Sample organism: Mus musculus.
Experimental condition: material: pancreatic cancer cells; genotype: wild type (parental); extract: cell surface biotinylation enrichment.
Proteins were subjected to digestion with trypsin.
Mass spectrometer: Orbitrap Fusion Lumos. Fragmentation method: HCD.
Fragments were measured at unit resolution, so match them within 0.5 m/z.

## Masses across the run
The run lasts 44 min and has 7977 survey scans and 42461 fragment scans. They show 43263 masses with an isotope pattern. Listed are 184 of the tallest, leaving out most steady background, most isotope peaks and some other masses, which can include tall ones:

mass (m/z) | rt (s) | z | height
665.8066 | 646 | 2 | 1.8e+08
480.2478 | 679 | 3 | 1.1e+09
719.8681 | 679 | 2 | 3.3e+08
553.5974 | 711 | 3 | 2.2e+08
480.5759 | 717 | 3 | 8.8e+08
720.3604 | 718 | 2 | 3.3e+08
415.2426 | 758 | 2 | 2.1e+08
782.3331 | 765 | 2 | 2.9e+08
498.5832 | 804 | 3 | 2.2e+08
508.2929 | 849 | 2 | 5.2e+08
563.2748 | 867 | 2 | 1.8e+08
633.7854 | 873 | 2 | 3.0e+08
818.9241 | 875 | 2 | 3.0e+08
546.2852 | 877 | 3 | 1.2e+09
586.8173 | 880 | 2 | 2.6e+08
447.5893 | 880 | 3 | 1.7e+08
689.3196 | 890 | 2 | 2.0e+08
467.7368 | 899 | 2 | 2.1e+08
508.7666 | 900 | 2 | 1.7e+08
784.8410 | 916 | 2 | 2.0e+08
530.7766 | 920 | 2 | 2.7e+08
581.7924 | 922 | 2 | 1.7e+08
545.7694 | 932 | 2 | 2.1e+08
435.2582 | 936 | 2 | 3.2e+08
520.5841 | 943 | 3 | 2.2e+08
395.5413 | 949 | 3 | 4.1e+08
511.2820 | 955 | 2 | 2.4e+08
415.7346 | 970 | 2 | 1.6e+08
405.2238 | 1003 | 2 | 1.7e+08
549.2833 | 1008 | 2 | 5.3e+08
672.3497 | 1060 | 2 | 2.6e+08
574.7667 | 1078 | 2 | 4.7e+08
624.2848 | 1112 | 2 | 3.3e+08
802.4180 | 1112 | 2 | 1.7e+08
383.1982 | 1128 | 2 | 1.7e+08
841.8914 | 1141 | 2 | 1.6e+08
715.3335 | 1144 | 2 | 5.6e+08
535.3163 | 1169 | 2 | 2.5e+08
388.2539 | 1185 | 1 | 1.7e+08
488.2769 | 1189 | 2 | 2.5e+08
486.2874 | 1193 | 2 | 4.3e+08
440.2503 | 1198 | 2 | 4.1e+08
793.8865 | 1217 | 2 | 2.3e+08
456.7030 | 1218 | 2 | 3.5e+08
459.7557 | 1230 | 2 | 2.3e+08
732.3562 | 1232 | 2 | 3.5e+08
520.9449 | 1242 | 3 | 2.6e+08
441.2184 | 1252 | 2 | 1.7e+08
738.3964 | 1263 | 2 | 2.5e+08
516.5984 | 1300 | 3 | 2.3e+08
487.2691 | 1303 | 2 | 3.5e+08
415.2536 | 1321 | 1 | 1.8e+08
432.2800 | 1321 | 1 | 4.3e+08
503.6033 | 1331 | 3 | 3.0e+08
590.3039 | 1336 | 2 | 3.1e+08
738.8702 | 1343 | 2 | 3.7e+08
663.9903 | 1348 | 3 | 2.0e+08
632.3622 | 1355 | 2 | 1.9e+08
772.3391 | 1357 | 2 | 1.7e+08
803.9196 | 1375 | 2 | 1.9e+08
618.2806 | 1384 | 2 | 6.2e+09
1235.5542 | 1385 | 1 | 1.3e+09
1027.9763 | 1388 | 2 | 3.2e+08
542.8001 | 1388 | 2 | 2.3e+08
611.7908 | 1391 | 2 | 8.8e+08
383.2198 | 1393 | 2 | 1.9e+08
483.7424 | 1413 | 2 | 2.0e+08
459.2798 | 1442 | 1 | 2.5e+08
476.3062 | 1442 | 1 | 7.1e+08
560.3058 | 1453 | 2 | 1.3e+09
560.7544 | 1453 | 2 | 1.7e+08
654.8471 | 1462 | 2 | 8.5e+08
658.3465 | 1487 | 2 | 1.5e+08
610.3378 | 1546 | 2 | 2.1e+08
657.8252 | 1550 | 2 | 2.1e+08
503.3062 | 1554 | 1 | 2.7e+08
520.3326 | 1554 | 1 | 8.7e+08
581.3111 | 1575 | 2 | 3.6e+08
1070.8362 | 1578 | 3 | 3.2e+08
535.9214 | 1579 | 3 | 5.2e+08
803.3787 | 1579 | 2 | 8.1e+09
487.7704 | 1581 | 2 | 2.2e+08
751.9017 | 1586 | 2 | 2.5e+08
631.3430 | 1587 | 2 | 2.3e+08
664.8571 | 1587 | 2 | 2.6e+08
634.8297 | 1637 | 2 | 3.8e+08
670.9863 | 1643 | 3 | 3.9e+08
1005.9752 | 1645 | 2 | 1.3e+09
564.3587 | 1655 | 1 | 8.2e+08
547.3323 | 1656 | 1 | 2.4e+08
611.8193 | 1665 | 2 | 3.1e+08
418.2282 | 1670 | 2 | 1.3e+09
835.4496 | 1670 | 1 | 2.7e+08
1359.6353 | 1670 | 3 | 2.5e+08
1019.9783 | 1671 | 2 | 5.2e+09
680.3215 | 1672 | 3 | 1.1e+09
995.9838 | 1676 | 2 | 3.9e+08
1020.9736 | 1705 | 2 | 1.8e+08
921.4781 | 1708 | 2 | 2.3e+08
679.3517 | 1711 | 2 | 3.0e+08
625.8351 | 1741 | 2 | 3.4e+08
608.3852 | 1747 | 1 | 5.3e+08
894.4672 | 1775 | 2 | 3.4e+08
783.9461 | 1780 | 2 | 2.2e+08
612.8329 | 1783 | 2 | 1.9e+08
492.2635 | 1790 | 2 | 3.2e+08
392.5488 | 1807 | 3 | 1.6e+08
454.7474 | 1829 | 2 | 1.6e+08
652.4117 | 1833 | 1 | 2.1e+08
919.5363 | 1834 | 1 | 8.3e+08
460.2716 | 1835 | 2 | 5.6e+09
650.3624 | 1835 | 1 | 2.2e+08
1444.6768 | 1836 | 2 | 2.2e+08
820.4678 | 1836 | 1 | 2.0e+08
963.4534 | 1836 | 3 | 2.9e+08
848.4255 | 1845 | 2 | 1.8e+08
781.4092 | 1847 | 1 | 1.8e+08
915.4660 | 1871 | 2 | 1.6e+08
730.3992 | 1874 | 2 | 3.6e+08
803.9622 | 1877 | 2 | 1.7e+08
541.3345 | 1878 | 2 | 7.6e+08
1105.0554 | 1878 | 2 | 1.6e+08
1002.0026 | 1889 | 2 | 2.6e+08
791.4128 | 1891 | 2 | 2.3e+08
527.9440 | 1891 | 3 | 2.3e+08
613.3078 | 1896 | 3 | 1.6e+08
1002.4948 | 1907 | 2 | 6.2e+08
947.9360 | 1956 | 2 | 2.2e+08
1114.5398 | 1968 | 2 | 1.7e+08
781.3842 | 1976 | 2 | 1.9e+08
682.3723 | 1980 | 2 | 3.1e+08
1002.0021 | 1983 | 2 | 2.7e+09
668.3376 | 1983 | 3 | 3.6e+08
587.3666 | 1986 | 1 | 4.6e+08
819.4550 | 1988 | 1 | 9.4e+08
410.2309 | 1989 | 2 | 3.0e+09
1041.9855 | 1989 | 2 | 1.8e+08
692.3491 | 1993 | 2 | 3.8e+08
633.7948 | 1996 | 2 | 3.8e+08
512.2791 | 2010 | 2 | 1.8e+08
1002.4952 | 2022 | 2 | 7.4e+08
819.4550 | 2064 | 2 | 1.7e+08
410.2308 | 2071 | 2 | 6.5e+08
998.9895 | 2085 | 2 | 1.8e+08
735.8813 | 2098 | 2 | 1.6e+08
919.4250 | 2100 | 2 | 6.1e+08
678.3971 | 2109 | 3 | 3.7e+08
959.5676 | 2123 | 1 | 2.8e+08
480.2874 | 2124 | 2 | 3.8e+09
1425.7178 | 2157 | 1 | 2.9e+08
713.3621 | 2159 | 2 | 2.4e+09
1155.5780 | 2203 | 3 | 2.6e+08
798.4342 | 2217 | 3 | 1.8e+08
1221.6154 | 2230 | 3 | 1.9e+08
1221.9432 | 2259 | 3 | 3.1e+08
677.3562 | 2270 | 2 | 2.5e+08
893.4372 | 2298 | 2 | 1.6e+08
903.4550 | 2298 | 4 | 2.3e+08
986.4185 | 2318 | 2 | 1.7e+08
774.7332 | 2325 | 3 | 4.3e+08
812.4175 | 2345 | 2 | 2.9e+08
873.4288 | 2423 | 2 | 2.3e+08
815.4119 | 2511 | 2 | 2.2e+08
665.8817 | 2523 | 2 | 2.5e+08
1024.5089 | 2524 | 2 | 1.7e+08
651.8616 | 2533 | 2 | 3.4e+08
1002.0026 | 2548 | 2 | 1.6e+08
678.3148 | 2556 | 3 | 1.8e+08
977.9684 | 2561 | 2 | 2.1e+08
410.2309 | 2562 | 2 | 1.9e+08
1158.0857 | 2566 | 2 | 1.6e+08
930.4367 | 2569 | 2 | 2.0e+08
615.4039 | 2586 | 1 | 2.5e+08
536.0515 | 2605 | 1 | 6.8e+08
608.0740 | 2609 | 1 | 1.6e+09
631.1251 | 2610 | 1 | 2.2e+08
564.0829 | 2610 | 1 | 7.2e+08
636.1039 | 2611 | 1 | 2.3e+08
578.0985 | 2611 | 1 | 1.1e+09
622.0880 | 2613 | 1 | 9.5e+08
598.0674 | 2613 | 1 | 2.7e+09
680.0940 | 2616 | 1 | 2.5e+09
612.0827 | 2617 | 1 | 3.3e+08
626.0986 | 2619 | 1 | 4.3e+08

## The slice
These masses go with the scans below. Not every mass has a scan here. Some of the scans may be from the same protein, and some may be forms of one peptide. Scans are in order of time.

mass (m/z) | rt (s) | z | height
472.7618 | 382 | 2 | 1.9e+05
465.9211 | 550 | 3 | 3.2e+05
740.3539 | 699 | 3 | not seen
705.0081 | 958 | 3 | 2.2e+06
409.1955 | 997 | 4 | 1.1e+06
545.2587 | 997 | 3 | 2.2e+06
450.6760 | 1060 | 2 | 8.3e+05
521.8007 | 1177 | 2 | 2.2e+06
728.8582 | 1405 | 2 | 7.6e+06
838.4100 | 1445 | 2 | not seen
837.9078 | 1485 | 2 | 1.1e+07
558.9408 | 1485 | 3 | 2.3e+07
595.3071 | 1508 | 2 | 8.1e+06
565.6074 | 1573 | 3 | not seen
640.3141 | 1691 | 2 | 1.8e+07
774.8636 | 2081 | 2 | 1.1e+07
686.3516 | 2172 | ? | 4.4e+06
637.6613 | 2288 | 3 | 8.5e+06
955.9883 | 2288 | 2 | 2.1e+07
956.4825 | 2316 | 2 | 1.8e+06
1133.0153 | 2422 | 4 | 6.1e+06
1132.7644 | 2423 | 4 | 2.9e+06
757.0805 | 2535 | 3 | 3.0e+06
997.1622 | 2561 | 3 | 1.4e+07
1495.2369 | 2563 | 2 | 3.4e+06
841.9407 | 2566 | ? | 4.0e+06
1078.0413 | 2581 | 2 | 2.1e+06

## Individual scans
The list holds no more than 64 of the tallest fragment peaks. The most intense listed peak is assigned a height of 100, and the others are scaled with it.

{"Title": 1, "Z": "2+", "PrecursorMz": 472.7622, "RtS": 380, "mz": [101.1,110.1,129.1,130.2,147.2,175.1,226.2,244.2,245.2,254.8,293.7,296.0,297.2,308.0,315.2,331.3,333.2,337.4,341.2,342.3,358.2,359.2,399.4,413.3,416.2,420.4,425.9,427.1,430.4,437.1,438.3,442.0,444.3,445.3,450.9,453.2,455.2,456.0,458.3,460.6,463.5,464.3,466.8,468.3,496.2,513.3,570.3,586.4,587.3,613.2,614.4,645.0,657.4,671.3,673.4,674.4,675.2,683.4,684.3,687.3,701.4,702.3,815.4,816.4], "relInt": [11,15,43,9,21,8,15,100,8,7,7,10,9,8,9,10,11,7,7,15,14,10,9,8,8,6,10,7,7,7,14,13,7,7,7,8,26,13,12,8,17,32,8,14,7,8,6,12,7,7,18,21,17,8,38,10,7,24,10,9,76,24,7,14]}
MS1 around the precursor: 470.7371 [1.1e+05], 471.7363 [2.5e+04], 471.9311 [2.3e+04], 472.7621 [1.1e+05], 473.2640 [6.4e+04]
Peak annotations: 147.2 -> y1, 315.2 -> y3, 513.3 -> y5, 614.4 -> y6, 701.4 -> y7, 331.3 -> b3, 129.1 -> y1-18, 673.4 -> a7, 226.2 -> b2-18 or y2-18, 244.2 -> y2 or b2, 683.4 -> b7-18 or y7-18, 702.3 -> y7 M+1
Leading candidate: SRSTTPAPK (confidence 0.99)
Source protein: Serine/arginine repetitive matrix protein 2 (Srrm2, Q8BTI8)

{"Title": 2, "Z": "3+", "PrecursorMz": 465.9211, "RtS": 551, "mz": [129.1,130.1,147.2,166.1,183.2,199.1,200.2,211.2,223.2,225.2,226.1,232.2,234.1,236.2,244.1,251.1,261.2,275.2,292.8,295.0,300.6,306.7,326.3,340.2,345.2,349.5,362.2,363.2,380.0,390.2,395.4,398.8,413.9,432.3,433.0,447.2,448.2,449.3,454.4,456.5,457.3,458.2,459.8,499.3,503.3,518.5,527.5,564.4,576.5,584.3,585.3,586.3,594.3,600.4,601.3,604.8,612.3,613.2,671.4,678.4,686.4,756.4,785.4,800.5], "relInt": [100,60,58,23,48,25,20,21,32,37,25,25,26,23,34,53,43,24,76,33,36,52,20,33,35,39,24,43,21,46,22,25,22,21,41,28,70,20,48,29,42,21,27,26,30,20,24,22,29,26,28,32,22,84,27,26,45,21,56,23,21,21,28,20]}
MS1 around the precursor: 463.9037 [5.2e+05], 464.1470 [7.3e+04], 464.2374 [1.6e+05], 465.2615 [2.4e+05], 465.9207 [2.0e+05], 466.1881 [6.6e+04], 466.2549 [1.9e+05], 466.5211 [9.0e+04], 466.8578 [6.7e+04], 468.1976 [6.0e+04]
Peak annotations: 147.2 -> y1, 261.2 -> y2, 390.2 -> y3, 503.3 -> y4, 600.4 -> y5, 671.4 -> y6, 251.1 -> b2, 612.3 -> b5, 306.7 -> b5^2, 363.2 -> b6^2, 398.8 -> b7^2, 129.1 -> y1-18, 457.3 -> b4-18, 594.3 -> b5-18, 223.2 -> a2, 584.3 -> a5, 447.2 -> b8^2 or a4, 601.3 -> y5 M+1, 613.2 -> b5 M+1
Leading candidate: LHHSHIAPLENK (confidence 0.99)
Source protein: Protein TMEPAI (Pmepa1, Q9D7R2)

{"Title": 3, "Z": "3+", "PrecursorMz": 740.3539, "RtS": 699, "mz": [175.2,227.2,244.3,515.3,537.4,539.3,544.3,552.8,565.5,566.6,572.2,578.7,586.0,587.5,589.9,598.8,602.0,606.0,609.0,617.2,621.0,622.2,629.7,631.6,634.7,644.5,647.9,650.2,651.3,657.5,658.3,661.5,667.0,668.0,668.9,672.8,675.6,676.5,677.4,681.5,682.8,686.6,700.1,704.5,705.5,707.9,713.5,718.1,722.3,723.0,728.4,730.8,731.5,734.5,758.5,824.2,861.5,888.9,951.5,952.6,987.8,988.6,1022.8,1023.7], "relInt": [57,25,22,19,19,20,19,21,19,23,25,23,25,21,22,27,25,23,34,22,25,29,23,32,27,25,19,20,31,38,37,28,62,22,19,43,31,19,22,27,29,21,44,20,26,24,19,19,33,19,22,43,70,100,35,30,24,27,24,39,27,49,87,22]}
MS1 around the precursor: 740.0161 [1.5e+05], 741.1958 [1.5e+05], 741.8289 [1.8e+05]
Peak annotations: 175.2 -> y1, 661.5 -> y6, 758.5 -> y14^2, 824.2 -> y15^2, 952.6 -> y17^2, 987.8 -> y18^2, 244.3 -> b2, 572.2 -> b5, 861.5 -> b8, 602.0 -> b11^2, 1022.8 -> b19^2, 227.2 -> b2-17
Leading candidate: SRAEQMASVQNAQRENAGDR as its M+1 isotope (confidence 0.99)
Source protein: Tight junction protein 2 (Tjp2, Q9Z0U1)

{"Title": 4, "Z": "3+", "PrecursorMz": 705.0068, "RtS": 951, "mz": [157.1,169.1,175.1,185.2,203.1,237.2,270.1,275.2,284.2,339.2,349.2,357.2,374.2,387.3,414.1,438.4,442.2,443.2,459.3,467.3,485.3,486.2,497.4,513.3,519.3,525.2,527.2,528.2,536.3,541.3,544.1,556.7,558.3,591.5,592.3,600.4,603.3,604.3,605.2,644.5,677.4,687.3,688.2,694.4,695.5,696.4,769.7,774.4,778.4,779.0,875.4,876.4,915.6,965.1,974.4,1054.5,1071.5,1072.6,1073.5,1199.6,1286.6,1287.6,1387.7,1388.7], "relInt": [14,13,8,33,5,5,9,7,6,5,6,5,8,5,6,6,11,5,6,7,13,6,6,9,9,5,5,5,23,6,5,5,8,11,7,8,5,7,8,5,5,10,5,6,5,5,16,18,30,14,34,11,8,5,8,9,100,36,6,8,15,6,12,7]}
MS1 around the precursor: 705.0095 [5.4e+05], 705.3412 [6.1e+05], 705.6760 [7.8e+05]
Peak annotations: 175.1 -> y1, 349.2 -> y3, 687.3 -> y6, 774.4 -> y7, 875.4 -> y8, 438.4 -> y8^2, 974.4 -> y9, 1071.5 -> y10, 536.3 -> y10^2, 1199.6 -> y11, 1286.6 -> y12, 1387.7 -> y13, 694.4 -> y13^2, 778.4 -> y15^2, 519.3 -> y15^3, 915.6 -> y18^2, 965.1 -> y19^2, 185.2 -> b2, 284.2 -> b3, 387.3 -> b4, 558.3 -> b6, 1054.5 -> y10-17, 591.5 -> y11-18^2, 541.3 -> b6-17, 157.1 -> a2 or y1-18, 688.2 -> y6 M+1, 876.4 -> y8 M+1, 1072.6 -> y10 M+1, 1287.6 -> y12 M+1, 1388.7 -> y13 M+1
Leading candidate: LAVCGNPATSQPVTSSNHSSR (confidence 0.99)
Source protein: E3 ubiquitin-protein ligase NEDD4 (Nedd4, P46935)

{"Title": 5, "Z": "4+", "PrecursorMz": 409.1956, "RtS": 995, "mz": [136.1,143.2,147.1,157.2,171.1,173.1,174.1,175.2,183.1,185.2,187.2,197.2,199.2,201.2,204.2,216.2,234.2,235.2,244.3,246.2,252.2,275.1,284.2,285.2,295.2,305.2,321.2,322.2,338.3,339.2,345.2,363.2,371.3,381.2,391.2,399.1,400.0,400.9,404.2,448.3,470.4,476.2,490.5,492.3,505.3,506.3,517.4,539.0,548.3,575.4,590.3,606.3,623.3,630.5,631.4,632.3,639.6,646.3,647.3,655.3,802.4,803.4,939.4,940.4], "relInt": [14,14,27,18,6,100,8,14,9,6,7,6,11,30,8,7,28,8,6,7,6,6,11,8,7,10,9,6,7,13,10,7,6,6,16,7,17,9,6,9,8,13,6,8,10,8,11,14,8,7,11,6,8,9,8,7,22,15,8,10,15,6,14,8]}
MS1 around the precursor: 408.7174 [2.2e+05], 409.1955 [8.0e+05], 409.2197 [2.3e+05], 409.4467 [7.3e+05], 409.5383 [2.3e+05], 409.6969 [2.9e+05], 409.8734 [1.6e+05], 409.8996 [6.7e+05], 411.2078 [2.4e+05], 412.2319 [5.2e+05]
Peak annotations: 147.1 -> y1, 234.2 -> y2, 363.2 -> y3, 492.3 -> y4, 655.3 -> y5, 802.4 -> y6, 939.4 -> y7, 470.4 -> y7^2, 539.0 -> y8^2, 639.6 -> y10^2, 157.2 -> b2, 244.3 -> b3, 345.2 -> y3-18, 339.2 -> b4-18 or b7-18^2, 136.1 -> immonium Y, 803.4 -> y6 M+1, 940.4 -> y7 M+1
Leading candidate: GVSLSNHHFYEESK (confidence 0.99)
Source protein: Glucosidase 2 subunit beta (Prkcsh, O08795)

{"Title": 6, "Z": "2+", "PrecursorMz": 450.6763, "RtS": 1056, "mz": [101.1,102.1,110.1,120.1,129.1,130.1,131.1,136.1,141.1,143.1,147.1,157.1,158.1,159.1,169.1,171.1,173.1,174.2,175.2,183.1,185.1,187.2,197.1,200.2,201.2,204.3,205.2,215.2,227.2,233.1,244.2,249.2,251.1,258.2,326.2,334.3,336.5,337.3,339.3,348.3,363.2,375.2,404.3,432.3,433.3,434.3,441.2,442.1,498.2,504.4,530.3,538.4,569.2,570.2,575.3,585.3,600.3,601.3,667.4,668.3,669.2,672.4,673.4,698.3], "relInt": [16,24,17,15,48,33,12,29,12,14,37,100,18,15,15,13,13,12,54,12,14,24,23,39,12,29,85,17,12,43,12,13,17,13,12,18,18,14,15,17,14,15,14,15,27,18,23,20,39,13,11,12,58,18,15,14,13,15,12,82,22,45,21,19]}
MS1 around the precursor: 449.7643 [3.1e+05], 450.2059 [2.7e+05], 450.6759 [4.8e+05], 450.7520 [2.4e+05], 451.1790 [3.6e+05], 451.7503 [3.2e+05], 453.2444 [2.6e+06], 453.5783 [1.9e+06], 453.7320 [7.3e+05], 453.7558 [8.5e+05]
Peak annotations: no assignments
Leading candidate: no confident match

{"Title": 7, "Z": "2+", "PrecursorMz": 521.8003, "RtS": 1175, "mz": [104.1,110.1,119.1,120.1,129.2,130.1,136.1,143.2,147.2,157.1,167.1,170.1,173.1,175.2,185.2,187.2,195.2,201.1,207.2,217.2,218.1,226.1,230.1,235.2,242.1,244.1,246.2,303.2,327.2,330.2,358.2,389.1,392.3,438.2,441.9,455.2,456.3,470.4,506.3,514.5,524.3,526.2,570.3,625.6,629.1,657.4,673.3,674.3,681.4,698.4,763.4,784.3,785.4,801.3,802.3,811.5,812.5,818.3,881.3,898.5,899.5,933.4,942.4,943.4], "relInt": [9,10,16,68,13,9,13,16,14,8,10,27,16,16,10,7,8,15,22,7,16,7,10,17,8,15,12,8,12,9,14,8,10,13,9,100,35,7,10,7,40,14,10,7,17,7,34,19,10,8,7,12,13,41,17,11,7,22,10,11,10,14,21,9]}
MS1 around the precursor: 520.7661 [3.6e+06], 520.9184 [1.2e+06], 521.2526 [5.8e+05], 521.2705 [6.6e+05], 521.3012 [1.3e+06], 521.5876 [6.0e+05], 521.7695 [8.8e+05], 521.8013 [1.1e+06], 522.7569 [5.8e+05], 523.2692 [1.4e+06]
Peak annotations: no assignments
Leading candidate: unassigned

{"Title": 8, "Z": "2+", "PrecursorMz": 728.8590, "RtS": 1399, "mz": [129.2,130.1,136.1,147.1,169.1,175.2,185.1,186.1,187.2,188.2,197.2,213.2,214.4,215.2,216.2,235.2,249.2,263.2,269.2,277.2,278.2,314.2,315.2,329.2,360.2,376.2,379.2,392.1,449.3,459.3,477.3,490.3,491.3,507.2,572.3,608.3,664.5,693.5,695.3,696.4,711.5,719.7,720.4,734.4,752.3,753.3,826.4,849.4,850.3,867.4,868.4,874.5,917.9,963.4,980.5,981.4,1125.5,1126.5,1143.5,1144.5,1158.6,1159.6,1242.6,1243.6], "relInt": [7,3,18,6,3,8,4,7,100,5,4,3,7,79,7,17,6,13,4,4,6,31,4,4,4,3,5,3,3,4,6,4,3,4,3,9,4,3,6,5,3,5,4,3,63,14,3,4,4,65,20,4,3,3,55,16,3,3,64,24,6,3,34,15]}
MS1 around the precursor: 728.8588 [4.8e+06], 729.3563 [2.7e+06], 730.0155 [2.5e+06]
Peak annotations: 175.2 -> y1, 278.2 -> y2, 379.2 -> y3, 507.2 -> y4, 608.3 -> y5, 695.3 -> y6, 752.3 -> y7, 867.4 -> y8, 980.5 -> y9, 1143.5 -> y10, 1242.6 -> y11, 215.2 -> b2, 314.2 -> b3, 477.3 -> b4, 490.3 -> y4-17, 850.3 -> y8-17, 963.4 -> y9-17, 1125.5 -> y10-18, 1126.5 -> y10-17, 197.2 -> b2-18, 459.3 -> b4-18, 187.2 -> a2, 449.3 -> a4, 136.1 -> immonium Y, 753.3 -> y7 M+1, 868.4 -> y8 M+1, 981.4 -> y9 M+1, 1144.5 -> y10 M+1, 1243.6 -> y11 M+1
Leading candidate: TIVYLDGSTQTCR (confidence 0.99)
Source protein: 5'-nucleotidase (Nt5e, Q61503)

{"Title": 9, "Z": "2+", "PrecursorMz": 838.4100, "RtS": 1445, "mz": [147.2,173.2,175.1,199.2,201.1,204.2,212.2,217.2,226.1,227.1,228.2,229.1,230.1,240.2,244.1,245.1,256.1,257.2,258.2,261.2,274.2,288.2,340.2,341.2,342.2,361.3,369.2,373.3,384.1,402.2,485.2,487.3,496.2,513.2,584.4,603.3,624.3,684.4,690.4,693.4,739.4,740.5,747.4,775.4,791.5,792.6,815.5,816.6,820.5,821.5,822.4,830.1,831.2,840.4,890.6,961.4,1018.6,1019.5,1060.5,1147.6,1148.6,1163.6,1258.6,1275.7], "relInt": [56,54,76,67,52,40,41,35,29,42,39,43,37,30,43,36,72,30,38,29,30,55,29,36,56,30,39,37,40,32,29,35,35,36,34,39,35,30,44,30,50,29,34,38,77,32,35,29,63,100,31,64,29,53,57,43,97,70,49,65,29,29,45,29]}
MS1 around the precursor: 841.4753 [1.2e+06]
Peak annotations: no assignments
Leading candidate: unidentified

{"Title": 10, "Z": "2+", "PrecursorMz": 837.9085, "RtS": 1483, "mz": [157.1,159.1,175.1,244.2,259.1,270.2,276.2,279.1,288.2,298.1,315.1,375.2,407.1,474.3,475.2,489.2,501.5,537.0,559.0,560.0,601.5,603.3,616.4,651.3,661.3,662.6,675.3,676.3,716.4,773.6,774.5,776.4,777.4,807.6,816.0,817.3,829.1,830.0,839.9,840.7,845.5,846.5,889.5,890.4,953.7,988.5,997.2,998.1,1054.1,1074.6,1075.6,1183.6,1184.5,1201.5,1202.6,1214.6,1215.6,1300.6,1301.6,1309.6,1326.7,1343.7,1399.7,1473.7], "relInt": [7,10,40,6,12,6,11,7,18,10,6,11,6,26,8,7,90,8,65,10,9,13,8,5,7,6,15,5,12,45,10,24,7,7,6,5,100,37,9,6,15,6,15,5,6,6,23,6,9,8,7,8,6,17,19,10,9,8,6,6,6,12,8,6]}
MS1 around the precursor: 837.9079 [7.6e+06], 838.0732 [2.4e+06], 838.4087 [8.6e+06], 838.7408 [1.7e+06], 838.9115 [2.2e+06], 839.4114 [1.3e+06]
Peak annotations: 175.1 -> y1, 276.2 -> y2, 375.2 -> y3, 474.3 -> y4, 603.3 -> y5, 716.4 -> y6, 845.5 -> y7, 501.5 -> y8^2, 559.0 -> y9^2, 616.4 -> y10^2, 773.6 -> y12^2, 1201.5 -> b9, 601.5 -> b9^2, 1300.6 -> b10, 1399.7 -> b11, 157.1 -> y1-18, 259.1 -> y2-17, 1214.6 -> y10-17, 298.1 -> b2-18, 1183.6 -> b9-18, 288.2 -> a2, 829.1 -> precursor-18^2, 159.1 -> immonium W, 475.2 -> y4 M+1, 846.5 -> y7 M+1, 1215.6 -> y10-17 M+1, 1301.6 -> b10 M+1
Leading candidate: EWQDDRELEVVTR (confidence 0.99)
Source protein: Urokinase plasminogen activator surface receptor (Plaur, P35456)

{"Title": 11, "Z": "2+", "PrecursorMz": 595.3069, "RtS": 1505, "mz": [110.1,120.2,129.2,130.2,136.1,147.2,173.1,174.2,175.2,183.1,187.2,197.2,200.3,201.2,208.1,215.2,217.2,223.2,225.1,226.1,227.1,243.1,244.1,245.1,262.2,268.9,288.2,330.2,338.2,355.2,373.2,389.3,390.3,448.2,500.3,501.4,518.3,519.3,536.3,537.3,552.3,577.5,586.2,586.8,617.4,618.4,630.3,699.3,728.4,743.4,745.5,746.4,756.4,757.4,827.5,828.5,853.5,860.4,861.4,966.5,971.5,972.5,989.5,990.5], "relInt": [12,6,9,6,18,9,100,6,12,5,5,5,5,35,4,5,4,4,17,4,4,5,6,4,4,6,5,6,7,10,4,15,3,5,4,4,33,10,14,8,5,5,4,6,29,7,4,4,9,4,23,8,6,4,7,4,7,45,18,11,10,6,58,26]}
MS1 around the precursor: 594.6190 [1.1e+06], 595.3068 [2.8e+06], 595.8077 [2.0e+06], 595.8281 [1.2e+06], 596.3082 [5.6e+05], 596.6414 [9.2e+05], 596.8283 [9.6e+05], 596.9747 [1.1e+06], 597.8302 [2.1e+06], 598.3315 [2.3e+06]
Peak annotations: 175.2 -> y1, 288.2 -> y2, 389.3 -> y3, 518.3 -> y4, 617.4 -> y5, 745.5 -> y6, 860.4 -> y7, 989.5 -> y8, 201.2 -> b2, 330.2 -> b3, 500.3 -> y4-18, 728.4 -> y6-17, 971.5 -> y8-18, 183.1 -> b2-18, 173.1 -> a2, 390.3 -> y3 M+1, 519.3 -> y4 M+1, 618.4 -> y5 M+1, 746.4 -> y6 M+1, 861.4 -> y7 M+1, 990.5 -> y8 M+1
Leading candidate: SLEDQVETLR (confidence 0.99)
Source protein: Glucosidase 2 subunit beta (Prkcsh, O08795)

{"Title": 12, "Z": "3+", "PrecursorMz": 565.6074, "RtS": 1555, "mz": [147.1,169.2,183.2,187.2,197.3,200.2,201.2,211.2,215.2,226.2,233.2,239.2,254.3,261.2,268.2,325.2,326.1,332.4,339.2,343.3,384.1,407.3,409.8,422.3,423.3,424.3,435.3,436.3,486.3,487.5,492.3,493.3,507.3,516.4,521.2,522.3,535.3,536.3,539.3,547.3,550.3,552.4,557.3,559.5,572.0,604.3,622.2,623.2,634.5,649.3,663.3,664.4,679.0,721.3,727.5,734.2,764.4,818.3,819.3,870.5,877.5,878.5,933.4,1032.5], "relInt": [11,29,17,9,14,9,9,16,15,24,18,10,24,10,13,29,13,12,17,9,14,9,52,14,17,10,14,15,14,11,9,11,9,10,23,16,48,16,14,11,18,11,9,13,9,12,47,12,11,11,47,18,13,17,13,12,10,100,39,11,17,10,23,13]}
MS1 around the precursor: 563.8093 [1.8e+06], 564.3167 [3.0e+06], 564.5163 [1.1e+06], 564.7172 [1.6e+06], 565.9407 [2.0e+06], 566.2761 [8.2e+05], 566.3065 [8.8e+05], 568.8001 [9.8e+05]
Peak annotations: 147.1 -> y1, 547.3 -> y5, 604.3 -> y6, 818.3 -> y8, 409.8 -> y8^2, 516.4 -> y11^2, 649.3 -> y13^2, 261.2 -> b2, 535.3 -> b4, 268.2 -> b4^2, 721.3 -> b6, 877.5 -> b8, 233.2 -> a2, 507.3 -> a4 or y11-18^2, 536.3 -> b4 M+1, 819.3 -> y8 M+1, 878.5 -> b8 M+1
Leading candidate: LFHHEGGVDVGDVDAK (confidence 0.99)
Source protein: ATP-citrate synthase (Acly, Q91V92)

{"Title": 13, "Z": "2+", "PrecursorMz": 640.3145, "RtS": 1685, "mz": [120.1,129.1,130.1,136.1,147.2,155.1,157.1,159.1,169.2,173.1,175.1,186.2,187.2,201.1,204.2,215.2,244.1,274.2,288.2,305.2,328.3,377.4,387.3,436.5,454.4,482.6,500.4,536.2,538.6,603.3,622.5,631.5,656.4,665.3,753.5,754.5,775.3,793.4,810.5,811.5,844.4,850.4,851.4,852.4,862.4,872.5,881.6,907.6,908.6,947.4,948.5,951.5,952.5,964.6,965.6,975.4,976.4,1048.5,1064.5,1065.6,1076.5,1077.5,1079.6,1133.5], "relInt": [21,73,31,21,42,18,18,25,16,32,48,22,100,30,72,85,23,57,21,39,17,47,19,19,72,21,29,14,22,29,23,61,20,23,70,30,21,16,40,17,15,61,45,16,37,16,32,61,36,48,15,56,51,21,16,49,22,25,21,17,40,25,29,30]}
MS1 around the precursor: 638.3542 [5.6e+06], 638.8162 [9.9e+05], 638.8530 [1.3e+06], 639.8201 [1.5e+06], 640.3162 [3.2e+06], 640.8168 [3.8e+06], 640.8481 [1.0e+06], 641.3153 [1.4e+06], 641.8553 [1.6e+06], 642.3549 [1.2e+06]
Peak annotations: 175.1 -> y1, 274.2 -> y2, 536.2 -> y4, 665.3 -> y5, 793.4 -> y6, 850.4 -> y7, 951.5 -> y8, 1064.5 -> y9, 215.2 -> b2, 328.3 -> b3, 157.1 -> y1-18, 872.5 -> b8-18, 187.2 -> a2, 120.1 -> immonium F, 1065.6 -> y9 M+1
Leading candidate: DVLTGQEFDVR as its M+1 isotope (confidence 0.55); alternatively DVLTGQ[+0.9840]EFDVR (confidence 0.15)
Source protein: Glycerol-3-phosphate dehydrogenase, mitochondrial (Gpd2, Q64521), if the peptide is right

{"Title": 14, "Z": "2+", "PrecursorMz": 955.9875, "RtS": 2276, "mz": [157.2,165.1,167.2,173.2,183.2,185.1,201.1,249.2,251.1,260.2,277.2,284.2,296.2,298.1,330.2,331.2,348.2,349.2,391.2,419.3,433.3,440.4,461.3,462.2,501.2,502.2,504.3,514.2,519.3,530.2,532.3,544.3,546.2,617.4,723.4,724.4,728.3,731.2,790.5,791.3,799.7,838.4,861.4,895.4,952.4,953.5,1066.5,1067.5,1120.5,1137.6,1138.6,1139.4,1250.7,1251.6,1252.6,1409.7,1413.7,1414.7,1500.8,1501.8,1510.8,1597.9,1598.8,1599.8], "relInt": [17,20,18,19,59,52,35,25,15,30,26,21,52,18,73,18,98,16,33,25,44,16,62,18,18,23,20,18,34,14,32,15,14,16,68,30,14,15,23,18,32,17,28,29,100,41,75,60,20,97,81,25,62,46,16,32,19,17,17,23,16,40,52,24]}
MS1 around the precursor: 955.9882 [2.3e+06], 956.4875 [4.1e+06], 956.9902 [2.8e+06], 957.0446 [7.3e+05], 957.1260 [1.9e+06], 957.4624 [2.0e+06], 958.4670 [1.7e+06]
Peak annotations: 260.2 -> y2, 391.2 -> y3, 519.3 -> y4, 723.4 -> y6, 838.4 -> y7, 895.4 -> y8, 952.4 -> y9, 1066.5 -> y10, 1137.6 -> y11, 1250.7 -> y12, 1413.7 -> y13, 1500.8 -> y14, 1597.9 -> y15, 799.7 -> y15^2, 201.1 -> b2, 501.2 -> y4-18, 502.2 -> y4-17, 1120.5 -> y11-17, 790.5 -> y15-18^2, 183.2 -> b2-18, 296.2 -> b3-18, 173.2 -> a2, 724.4 -> y6 M+1, 953.5 -> y9 M+1, 1067.5 -> y10 M+1, 1138.6 -> y11 M+1, 1251.6 -> y12 M+1, 1414.7 -> y13 M+1
Leading candidate: VTLPSYLANGGDGFQMIK (confidence 0.99)
Source protein: 5'-nucleotidase (Nt5e, Q61503)

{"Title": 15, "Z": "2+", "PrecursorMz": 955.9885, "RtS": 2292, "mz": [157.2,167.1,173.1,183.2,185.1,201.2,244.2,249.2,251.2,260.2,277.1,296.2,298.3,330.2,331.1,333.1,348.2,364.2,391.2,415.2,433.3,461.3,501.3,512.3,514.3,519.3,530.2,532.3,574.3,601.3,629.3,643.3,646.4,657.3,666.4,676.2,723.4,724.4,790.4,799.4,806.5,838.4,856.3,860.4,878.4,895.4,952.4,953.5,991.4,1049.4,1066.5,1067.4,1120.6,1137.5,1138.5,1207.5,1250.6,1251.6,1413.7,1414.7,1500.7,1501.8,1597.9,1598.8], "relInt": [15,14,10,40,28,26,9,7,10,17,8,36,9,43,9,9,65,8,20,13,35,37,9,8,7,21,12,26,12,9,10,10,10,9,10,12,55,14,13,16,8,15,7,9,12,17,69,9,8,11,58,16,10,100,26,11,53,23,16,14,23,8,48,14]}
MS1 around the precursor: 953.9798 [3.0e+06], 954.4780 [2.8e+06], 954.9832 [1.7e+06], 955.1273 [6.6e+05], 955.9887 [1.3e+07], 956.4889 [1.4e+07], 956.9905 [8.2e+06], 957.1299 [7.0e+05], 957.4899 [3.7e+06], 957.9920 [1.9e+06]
The same precursor as scan 14 and at about the same time. Shared peaks include scan 14's y9, y10, y11, y12, y13, y14, y15 and y15^2.
Peak annotations: 260.2 -> y2, 391.2 -> y3, 519.3 -> y4, 666.4 -> y5, 723.4 -> y6, 838.4 -> y7, 895.4 -> y8, 952.4 -> y9, 1066.5 -> y10, 1137.5 -> y11, 1250.6 -> y12, 1413.7 -> y13, 1500.7 -> y14, 1597.9 -> y15, 799.4 -> y15^2, 856.3 -> y16^2, 201.2 -> b2, 501.3 -> y4-18, 878.4 -> y8-17, 1049.4 -> y10-17, 1120.6 -> y11-17, 790.4 -> y15-18^2, 183.2 -> b2-18, 296.2 -> b3-18, 643.3 -> b6-18, 173.1 -> a2, 724.4 -> y6 M+1, 953.5 -> y9 M+1, 1067.4 -> y10 M+1, 1138.5 -> y11 M+1, 1251.6 -> y12 M+1, 1414.7 -> y13 M+1, 1501.8 -> y14 M+1, 1598.8 -> y15 M+1
Leading candidate: VTLPSYLANGGDGFQMIK (confidence 0.99)
Source protein: 5'-nucleotidase (Nt5e, Q61503)

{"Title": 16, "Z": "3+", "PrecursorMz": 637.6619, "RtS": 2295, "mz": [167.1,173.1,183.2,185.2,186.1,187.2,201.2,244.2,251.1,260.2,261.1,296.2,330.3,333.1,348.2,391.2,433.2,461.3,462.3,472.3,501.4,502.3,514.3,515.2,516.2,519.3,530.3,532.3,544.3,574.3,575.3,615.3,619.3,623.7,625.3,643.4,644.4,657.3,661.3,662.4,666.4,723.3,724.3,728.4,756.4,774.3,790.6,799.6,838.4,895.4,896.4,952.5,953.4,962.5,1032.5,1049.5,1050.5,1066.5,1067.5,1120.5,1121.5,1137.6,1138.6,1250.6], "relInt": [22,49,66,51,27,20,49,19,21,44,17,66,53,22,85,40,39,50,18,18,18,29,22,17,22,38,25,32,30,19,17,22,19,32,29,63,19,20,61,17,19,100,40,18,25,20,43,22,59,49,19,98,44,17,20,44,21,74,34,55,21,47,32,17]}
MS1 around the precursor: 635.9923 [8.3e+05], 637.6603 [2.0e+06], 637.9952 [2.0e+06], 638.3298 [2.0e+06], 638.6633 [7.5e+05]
Same neutral mass as scan 15, at another charge and at about the same time. Shared peaks include scan 15's y6, y7, y8, y9, y10, y11, y12 and y15^2.
Peak annotations: 260.2 -> y2, 391.2 -> y3, 519.3 -> y4, 666.4 -> y5, 723.3 -> y6, 838.4 -> y7, 895.4 -> y8, 952.5 -> y9, 1066.5 -> y10, 1137.6 -> y11, 1250.6 -> y12, 799.6 -> y15^2, 201.2 -> b2, 661.3 -> b6, 774.3 -> b7, 623.7 -> b13^2, 502.3 -> y4-17, 296.2 -> b3-18, 643.4 -> b6-18, 756.4 -> b7-18, 173.1 -> a2, 644.4 -> b6-18 M+1, 662.4 -> b6 M+1, 724.3 -> y6 M+1, 896.4 -> y8 M+1, 953.4 -> y9 M+1, 1067.5 -> y10 M+1, 1138.6 -> y11 M+1
Leading candidate: VTLPSYLANGGDGFQMIK (confidence 0.99)
Source protein: 5'-nucleotidase (Nt5e, Q61503)

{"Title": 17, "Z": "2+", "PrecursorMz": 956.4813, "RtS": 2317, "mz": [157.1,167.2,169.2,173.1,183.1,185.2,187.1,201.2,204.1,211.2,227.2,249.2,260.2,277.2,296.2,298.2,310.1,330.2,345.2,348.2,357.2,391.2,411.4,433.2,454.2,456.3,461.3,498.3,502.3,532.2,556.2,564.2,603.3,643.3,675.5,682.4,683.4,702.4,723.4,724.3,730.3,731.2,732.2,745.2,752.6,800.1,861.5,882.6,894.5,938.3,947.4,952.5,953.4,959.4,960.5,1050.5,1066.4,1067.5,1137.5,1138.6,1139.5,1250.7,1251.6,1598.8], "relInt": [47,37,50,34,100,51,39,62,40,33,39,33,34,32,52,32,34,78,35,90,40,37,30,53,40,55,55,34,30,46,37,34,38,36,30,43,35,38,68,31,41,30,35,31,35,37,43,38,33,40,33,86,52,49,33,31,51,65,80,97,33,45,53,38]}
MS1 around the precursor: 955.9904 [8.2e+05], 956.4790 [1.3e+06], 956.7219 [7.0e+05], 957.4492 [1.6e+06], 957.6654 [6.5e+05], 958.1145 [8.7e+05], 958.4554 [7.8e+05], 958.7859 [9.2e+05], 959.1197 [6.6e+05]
Against scan 16, this peptide measures about 0.98 Da heavier. The peaks in common include scan 16's b2, y2, y3, y6, y9 and y15^2.
Peak annotations: 260.2 -> y2, 391.2 -> y3, 723.4 -> y6, 952.5 -> y9, 1067.5 -> y10, 1138.6 -> y11, 1251.6 -> y12, 1598.8 -> y15, 800.1 -> y15^2, 201.2 -> b2, 411.4 -> b4, 498.3 -> b5, 183.1 -> b2-18, 173.1 -> a2, 947.4 -> precursor-18^2, 724.3 -> y6 M+1, 953.4 -> y9 M+1, 1139.5 -> y11 M+1
Leading candidate: VTLPSYLAN[+0.9840]GGDGFQMIK (confidence 0.90)
Source protein: 5'-nucleotidase (Nt5e, Q61503)

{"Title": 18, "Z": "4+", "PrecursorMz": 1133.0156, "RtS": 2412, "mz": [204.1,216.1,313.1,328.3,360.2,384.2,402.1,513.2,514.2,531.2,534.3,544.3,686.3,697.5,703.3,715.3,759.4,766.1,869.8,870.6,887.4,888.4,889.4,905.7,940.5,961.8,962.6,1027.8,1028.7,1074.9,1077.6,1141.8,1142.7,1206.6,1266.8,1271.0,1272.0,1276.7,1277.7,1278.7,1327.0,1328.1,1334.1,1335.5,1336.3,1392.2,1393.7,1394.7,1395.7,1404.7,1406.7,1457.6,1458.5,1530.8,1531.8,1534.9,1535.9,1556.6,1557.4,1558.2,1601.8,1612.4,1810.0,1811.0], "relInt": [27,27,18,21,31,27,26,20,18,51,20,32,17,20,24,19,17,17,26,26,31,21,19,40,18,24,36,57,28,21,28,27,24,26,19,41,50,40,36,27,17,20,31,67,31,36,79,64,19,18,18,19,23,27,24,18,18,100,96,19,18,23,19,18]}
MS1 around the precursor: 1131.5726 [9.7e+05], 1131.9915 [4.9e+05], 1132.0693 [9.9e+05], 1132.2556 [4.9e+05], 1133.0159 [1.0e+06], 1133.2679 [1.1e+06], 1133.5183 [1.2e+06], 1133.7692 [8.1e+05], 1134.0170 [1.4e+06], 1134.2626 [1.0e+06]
Peak annotations: 534.3 -> y4, 940.5 -> y7, 962.6 -> y16^2, 1077.6 -> y18^2, 1206.6 -> y20^2, 1271.0 -> y21^2, 1335.5 -> y22^2, 1392.2 -> y23^2, 1457.6 -> y24^2, 1556.6 -> y26^2, 402.1 -> b4, 531.2 -> b5, 715.3 -> b7, 759.4 -> y6-18, 384.2 -> b4-18, 513.2 -> b5-18
Leading candidate: ADSQEPSPFDSQQPTMLEEEEVMIAHAHPQ[+0.9840]EVYNEYVPR (confidence 0.30); alternatively ADSQEPSPFDSQQPTMLEEEEVMIAHAHPQEVYNEYVPR as its M+1 isotope (confidence 0.25)
Source protein: Zinc transporter ZIP6 (Slc39a6, Q8C145), if the peptide is right

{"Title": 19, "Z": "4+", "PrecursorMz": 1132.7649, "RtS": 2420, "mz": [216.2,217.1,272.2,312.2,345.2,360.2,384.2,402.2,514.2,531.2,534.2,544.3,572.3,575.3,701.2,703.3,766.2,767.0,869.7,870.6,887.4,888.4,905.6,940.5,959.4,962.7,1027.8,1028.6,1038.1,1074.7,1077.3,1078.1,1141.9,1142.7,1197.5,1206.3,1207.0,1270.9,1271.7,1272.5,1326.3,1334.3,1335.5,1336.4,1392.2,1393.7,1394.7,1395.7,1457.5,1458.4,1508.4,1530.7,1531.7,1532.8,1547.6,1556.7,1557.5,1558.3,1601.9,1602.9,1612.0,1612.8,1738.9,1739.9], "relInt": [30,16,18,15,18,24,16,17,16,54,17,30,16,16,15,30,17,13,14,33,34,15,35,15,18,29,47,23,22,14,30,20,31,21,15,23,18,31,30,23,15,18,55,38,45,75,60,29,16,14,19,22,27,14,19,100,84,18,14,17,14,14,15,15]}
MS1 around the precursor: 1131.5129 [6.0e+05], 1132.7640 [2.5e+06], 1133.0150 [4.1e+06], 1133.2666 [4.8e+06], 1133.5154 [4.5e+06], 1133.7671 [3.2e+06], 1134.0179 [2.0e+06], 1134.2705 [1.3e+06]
Peak annotations: 272.2 -> y2, 534.2 -> y4, 940.5 -> y7, 1393.7 -> y11, 1530.7 -> y12, 766.2 -> y12^2, 1601.9 -> y13, 1738.9 -> y14, 905.6 -> y15^2, 1027.8 -> y17^2, 1077.3 -> y18^2, 1141.9 -> y19^2, 1206.3 -> y20^2, 1270.9 -> y21^2, 1335.5 -> y22^2, 1457.5 -> y24^2, 1556.7 -> y26^2, 1038.1 -> y26^3, 402.2 -> b4, 531.2 -> b5, 959.4 -> b9, 384.2 -> b4-18, 514.2 -> b5-17, 1394.7 -> y11 M+1, 1602.9 -> y13 M+1, 1739.9 -> y14 M+1
Leading candidate: ADSQEPSPFDSQQPTMLEEEEVMIAHAHPQEVYNEYVPR (confidence 0.99)
Source protein: Zinc transporter ZIP6 (Slc39a6, Q8C145)

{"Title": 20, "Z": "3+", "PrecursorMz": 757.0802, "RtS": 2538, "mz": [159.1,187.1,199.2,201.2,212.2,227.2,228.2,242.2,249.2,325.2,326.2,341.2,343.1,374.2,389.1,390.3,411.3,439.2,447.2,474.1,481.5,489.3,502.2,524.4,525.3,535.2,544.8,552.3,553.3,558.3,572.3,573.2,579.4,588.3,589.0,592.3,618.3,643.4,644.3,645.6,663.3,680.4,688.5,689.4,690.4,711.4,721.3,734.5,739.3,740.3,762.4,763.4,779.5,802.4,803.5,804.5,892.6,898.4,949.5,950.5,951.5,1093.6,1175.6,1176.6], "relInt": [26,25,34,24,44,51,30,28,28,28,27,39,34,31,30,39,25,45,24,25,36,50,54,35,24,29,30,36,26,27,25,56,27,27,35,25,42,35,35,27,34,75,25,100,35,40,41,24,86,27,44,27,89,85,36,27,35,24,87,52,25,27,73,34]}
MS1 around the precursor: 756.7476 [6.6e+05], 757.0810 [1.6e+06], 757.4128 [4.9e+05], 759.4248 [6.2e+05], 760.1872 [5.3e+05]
Peak annotations: 552.3 -> y4, 680.4 -> y5, 779.5 -> y6, 524.4 -> b4, 447.2 -> b8^2, 645.6 -> b12^2, 535.2 -> y4-17
Leading candidate: M[+15.9949]NYVGQLAGQVLVTVKELYK (confidence 0.55)
Source protein: Phosphatidate phosphatase LPIN2 (Lpin2, Q99PI5), if the peptide is right

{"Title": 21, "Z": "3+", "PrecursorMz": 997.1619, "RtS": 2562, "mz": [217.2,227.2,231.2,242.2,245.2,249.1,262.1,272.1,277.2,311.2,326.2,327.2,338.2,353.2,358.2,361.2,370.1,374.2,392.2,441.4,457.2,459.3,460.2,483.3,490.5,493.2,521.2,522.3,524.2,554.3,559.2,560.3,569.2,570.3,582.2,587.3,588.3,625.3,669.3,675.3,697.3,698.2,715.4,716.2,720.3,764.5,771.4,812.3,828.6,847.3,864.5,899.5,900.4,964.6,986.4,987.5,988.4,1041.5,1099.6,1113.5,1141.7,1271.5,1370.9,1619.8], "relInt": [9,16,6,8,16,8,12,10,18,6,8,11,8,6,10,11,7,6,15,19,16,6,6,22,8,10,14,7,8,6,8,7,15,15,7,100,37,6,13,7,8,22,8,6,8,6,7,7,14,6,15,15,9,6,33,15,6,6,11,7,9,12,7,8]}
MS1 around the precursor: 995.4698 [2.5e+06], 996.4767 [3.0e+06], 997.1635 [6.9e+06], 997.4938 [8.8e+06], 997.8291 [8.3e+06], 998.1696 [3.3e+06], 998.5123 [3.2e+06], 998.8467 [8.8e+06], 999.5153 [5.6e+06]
Peak annotations: 262.1 -> y2, 361.2 -> y3, 587.3 -> y5, 715.4 -> y6, 358.2 -> y6^2, 828.6 -> y7, 899.5 -> y8, 986.4 -> y9, 1099.6 -> y10, 1619.8 -> y14, 231.2 -> b2, 675.3 -> b6, 338.2 -> b6^2, 1271.5 -> b12, 245.2 -> y2-17, 569.2 -> y5-18, 697.3 -> y6-18, 698.2 -> y6-17, 964.6 -> y17-18^2, 457.2 -> b4-18, 771.4 -> b7-18, 900.4 -> y8 M+1, 987.5 -> y9 M+1
Leading candidate: ETPFLSNPGTNLVFEDEISALQPEVDK (confidence 0.99)
Source protein: 5'-nucleotidase (Nt5e, Q61503)

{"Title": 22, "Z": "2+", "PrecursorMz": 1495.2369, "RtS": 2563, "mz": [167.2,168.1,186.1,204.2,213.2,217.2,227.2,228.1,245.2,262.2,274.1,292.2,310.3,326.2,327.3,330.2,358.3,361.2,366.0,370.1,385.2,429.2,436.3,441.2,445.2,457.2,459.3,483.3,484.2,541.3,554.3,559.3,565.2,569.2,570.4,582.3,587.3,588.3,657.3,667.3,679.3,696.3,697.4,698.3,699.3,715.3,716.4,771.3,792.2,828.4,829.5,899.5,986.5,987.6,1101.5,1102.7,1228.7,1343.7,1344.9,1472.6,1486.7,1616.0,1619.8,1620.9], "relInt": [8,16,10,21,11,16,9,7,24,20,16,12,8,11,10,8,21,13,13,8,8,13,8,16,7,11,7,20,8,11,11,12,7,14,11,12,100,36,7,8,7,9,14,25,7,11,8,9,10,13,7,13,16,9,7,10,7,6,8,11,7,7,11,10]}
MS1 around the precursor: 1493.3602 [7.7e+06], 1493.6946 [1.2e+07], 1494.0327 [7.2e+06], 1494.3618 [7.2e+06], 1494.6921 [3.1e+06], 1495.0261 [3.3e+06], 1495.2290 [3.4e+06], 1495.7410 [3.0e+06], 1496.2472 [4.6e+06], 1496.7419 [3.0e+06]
The same neutral mass as scan 21, in a different charge state and at about the same time. Shared peaks include scan 21's y2, y3, y5, y6, y7, y8, y9 and y14.
Peak annotations: 262.2 -> y2, 361.2 -> y3, 587.3 -> y5, 715.3 -> y6, 828.4 -> y7, 899.5 -> y8, 986.5 -> y9, 1228.7 -> y11, 1343.7 -> y12, 1472.6 -> y13, 1619.8 -> y14, 1101.5 -> y20^2, 245.2 -> y2-17, 569.2 -> y5-18, 697.4 -> y6-18, 698.3 -> y6-17, 213.2 -> b2-18, 310.3 -> b3-18, 457.2 -> b4-18, 657.3 -> b6-18, 771.3 -> b7-18, 699.3 -> y6-17 M+1, 829.5 -> y7 M+1, 987.6 -> y9 M+1, 1620.9 -> y14 M+1
Leading candidate: ETPFLSNPGTNLVFEDEISALQPEVDK (confidence 0.99)
Source protein: 5'-nucleotidase (Nt5e, Q61503)

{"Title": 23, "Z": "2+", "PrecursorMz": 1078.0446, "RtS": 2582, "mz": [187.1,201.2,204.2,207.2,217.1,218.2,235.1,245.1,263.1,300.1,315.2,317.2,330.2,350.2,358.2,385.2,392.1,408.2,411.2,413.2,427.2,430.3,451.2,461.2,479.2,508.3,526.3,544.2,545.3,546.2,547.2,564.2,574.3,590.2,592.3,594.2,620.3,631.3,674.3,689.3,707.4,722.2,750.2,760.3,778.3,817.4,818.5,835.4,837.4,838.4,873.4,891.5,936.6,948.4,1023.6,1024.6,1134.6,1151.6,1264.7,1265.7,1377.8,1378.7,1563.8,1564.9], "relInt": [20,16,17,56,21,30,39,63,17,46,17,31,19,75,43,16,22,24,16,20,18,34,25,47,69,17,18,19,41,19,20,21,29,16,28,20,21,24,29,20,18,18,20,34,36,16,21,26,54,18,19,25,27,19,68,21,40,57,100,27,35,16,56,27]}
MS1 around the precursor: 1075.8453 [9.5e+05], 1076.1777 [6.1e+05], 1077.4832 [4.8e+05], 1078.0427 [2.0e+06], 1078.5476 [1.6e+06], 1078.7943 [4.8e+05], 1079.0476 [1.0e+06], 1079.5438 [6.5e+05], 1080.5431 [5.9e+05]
Peak annotations: 218.2 -> y2, 317.2 -> y3, 430.3 -> y4, 545.3 -> y5, 674.3 -> y6, 837.4 -> y7, 936.6 -> y8, 1023.6 -> y9, 1151.6 -> y10, 1264.7 -> y11, 1377.8 -> y12, 689.3 -> y12^2, 1563.8 -> y14, 235.1 -> b2, 350.2 -> b3, 479.2 -> b4, 592.3 -> b5, 778.3 -> b7, 891.5 -> b8, 201.2 -> y2-17, 413.2 -> y4-17, 1134.6 -> y10-17, 217.1 -> b2-18, 461.2 -> b4-18, 574.3 -> b5-18, 631.3 -> b6-18, 760.3 -> b7-18, 873.4 -> b8-18, 207.2 -> a2, 451.2 -> a4, 564.2 -> a5, 546.2 -> y5 M+1, 838.4 -> y7 M+1, 1024.6 -> y9 M+1, 1265.7 -> y11 M+1, 1378.7 -> y12 M+1, 1564.9 -> y14 M+1
Leading candidate: SFDELGEIIQSVYEDLVAK (confidence 0.99)
Source protein: ATP-citrate synthase (Acly, Q91V92)

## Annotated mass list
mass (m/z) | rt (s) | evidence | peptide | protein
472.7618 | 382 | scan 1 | SRSTTPAPK | Srrm2
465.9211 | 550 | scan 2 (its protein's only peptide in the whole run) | LHHSHIAPLENK | Pmepa1 (rests on one peptide)
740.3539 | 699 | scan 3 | SRAEQMASVQNAQRENAGDR as its M+1 isotope | Tjp2
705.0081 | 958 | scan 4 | LAVCGNPATSQPVTSSNHSSR | Nedd4
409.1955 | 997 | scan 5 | GVSLSNHHFYEESK | Prkcsh
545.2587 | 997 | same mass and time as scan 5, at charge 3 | GVSLSNHHFYEESK | Prkcsh
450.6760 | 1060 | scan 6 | unassigned | -
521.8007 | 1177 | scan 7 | unassigned | -
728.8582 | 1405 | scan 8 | TIVYLDGSTQTCR | Nt5e
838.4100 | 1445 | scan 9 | unassigned | -
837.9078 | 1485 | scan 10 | EWQDDRELEVVTR | Plaur
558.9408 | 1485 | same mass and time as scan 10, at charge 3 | EWQDDRELEVVTR | Plaur
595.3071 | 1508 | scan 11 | SLEDQVETLR | Prkcsh
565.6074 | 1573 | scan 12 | LFHHEGGVDVGDVDAK | Acly
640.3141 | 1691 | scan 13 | DVLTGQEFDVR as its M+1 isotope (uncertain) | Gpd2, if the peptide is right
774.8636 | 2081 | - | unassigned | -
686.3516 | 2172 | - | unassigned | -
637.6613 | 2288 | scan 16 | VTLPSYLANGGDGFQMIK | Nt5e
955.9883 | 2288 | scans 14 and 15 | VTLPSYLANGGDGFQMIK | Nt5e
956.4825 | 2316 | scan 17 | VTLPSYLAN[+0.9840]GGDGFQMIK | Nt5e
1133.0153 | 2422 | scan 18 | ADSQEPSPFDSQQPTMLEEEEVMIAHAHPQ[+0.9840]EVYNEYVPR (only a guess) | Slc39a6, if the peptide is right
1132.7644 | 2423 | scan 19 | ADSQEPSPFDSQQPTMLEEEEVMIAHAHPQEVYNEYVPR | Slc39a6
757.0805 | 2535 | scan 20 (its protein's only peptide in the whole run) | M[+15.9949]NYVGQLAGQVLVTVKELYK (uncertain) | Lpin2, if the peptide is right (rests on one peptide)
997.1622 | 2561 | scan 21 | ETPFLSNPGTNLVFEDEISALQPEVDK | Nt5e
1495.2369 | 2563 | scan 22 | ETPFLSNPGTNLVFEDEISALQPEVDK | Nt5e
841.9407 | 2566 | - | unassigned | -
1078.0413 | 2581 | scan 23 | SFDELGEIIQSVYEDLVAK | Acly

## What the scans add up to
- Scans 5 and 11: 2 peptides of Glucosidase 2 subunit beta (Prkcsh, O08795). These scans cover residues 22-35 and 168-177 of its 521 residues.
- Scans 8, 14, 15, 16, 17, 21 and 22: 3 peptides of 5'-nucleotidase (Nt5e, Q61503). These scans cover residues 182-208, 344-356 and 497-514 of its 576 residues.
- Scans 12 and 23: 2 peptides of ATP-citrate synthase (Acly, Q91V92). These scans cover residues 133-148 and 779-797 of its 1091 residues.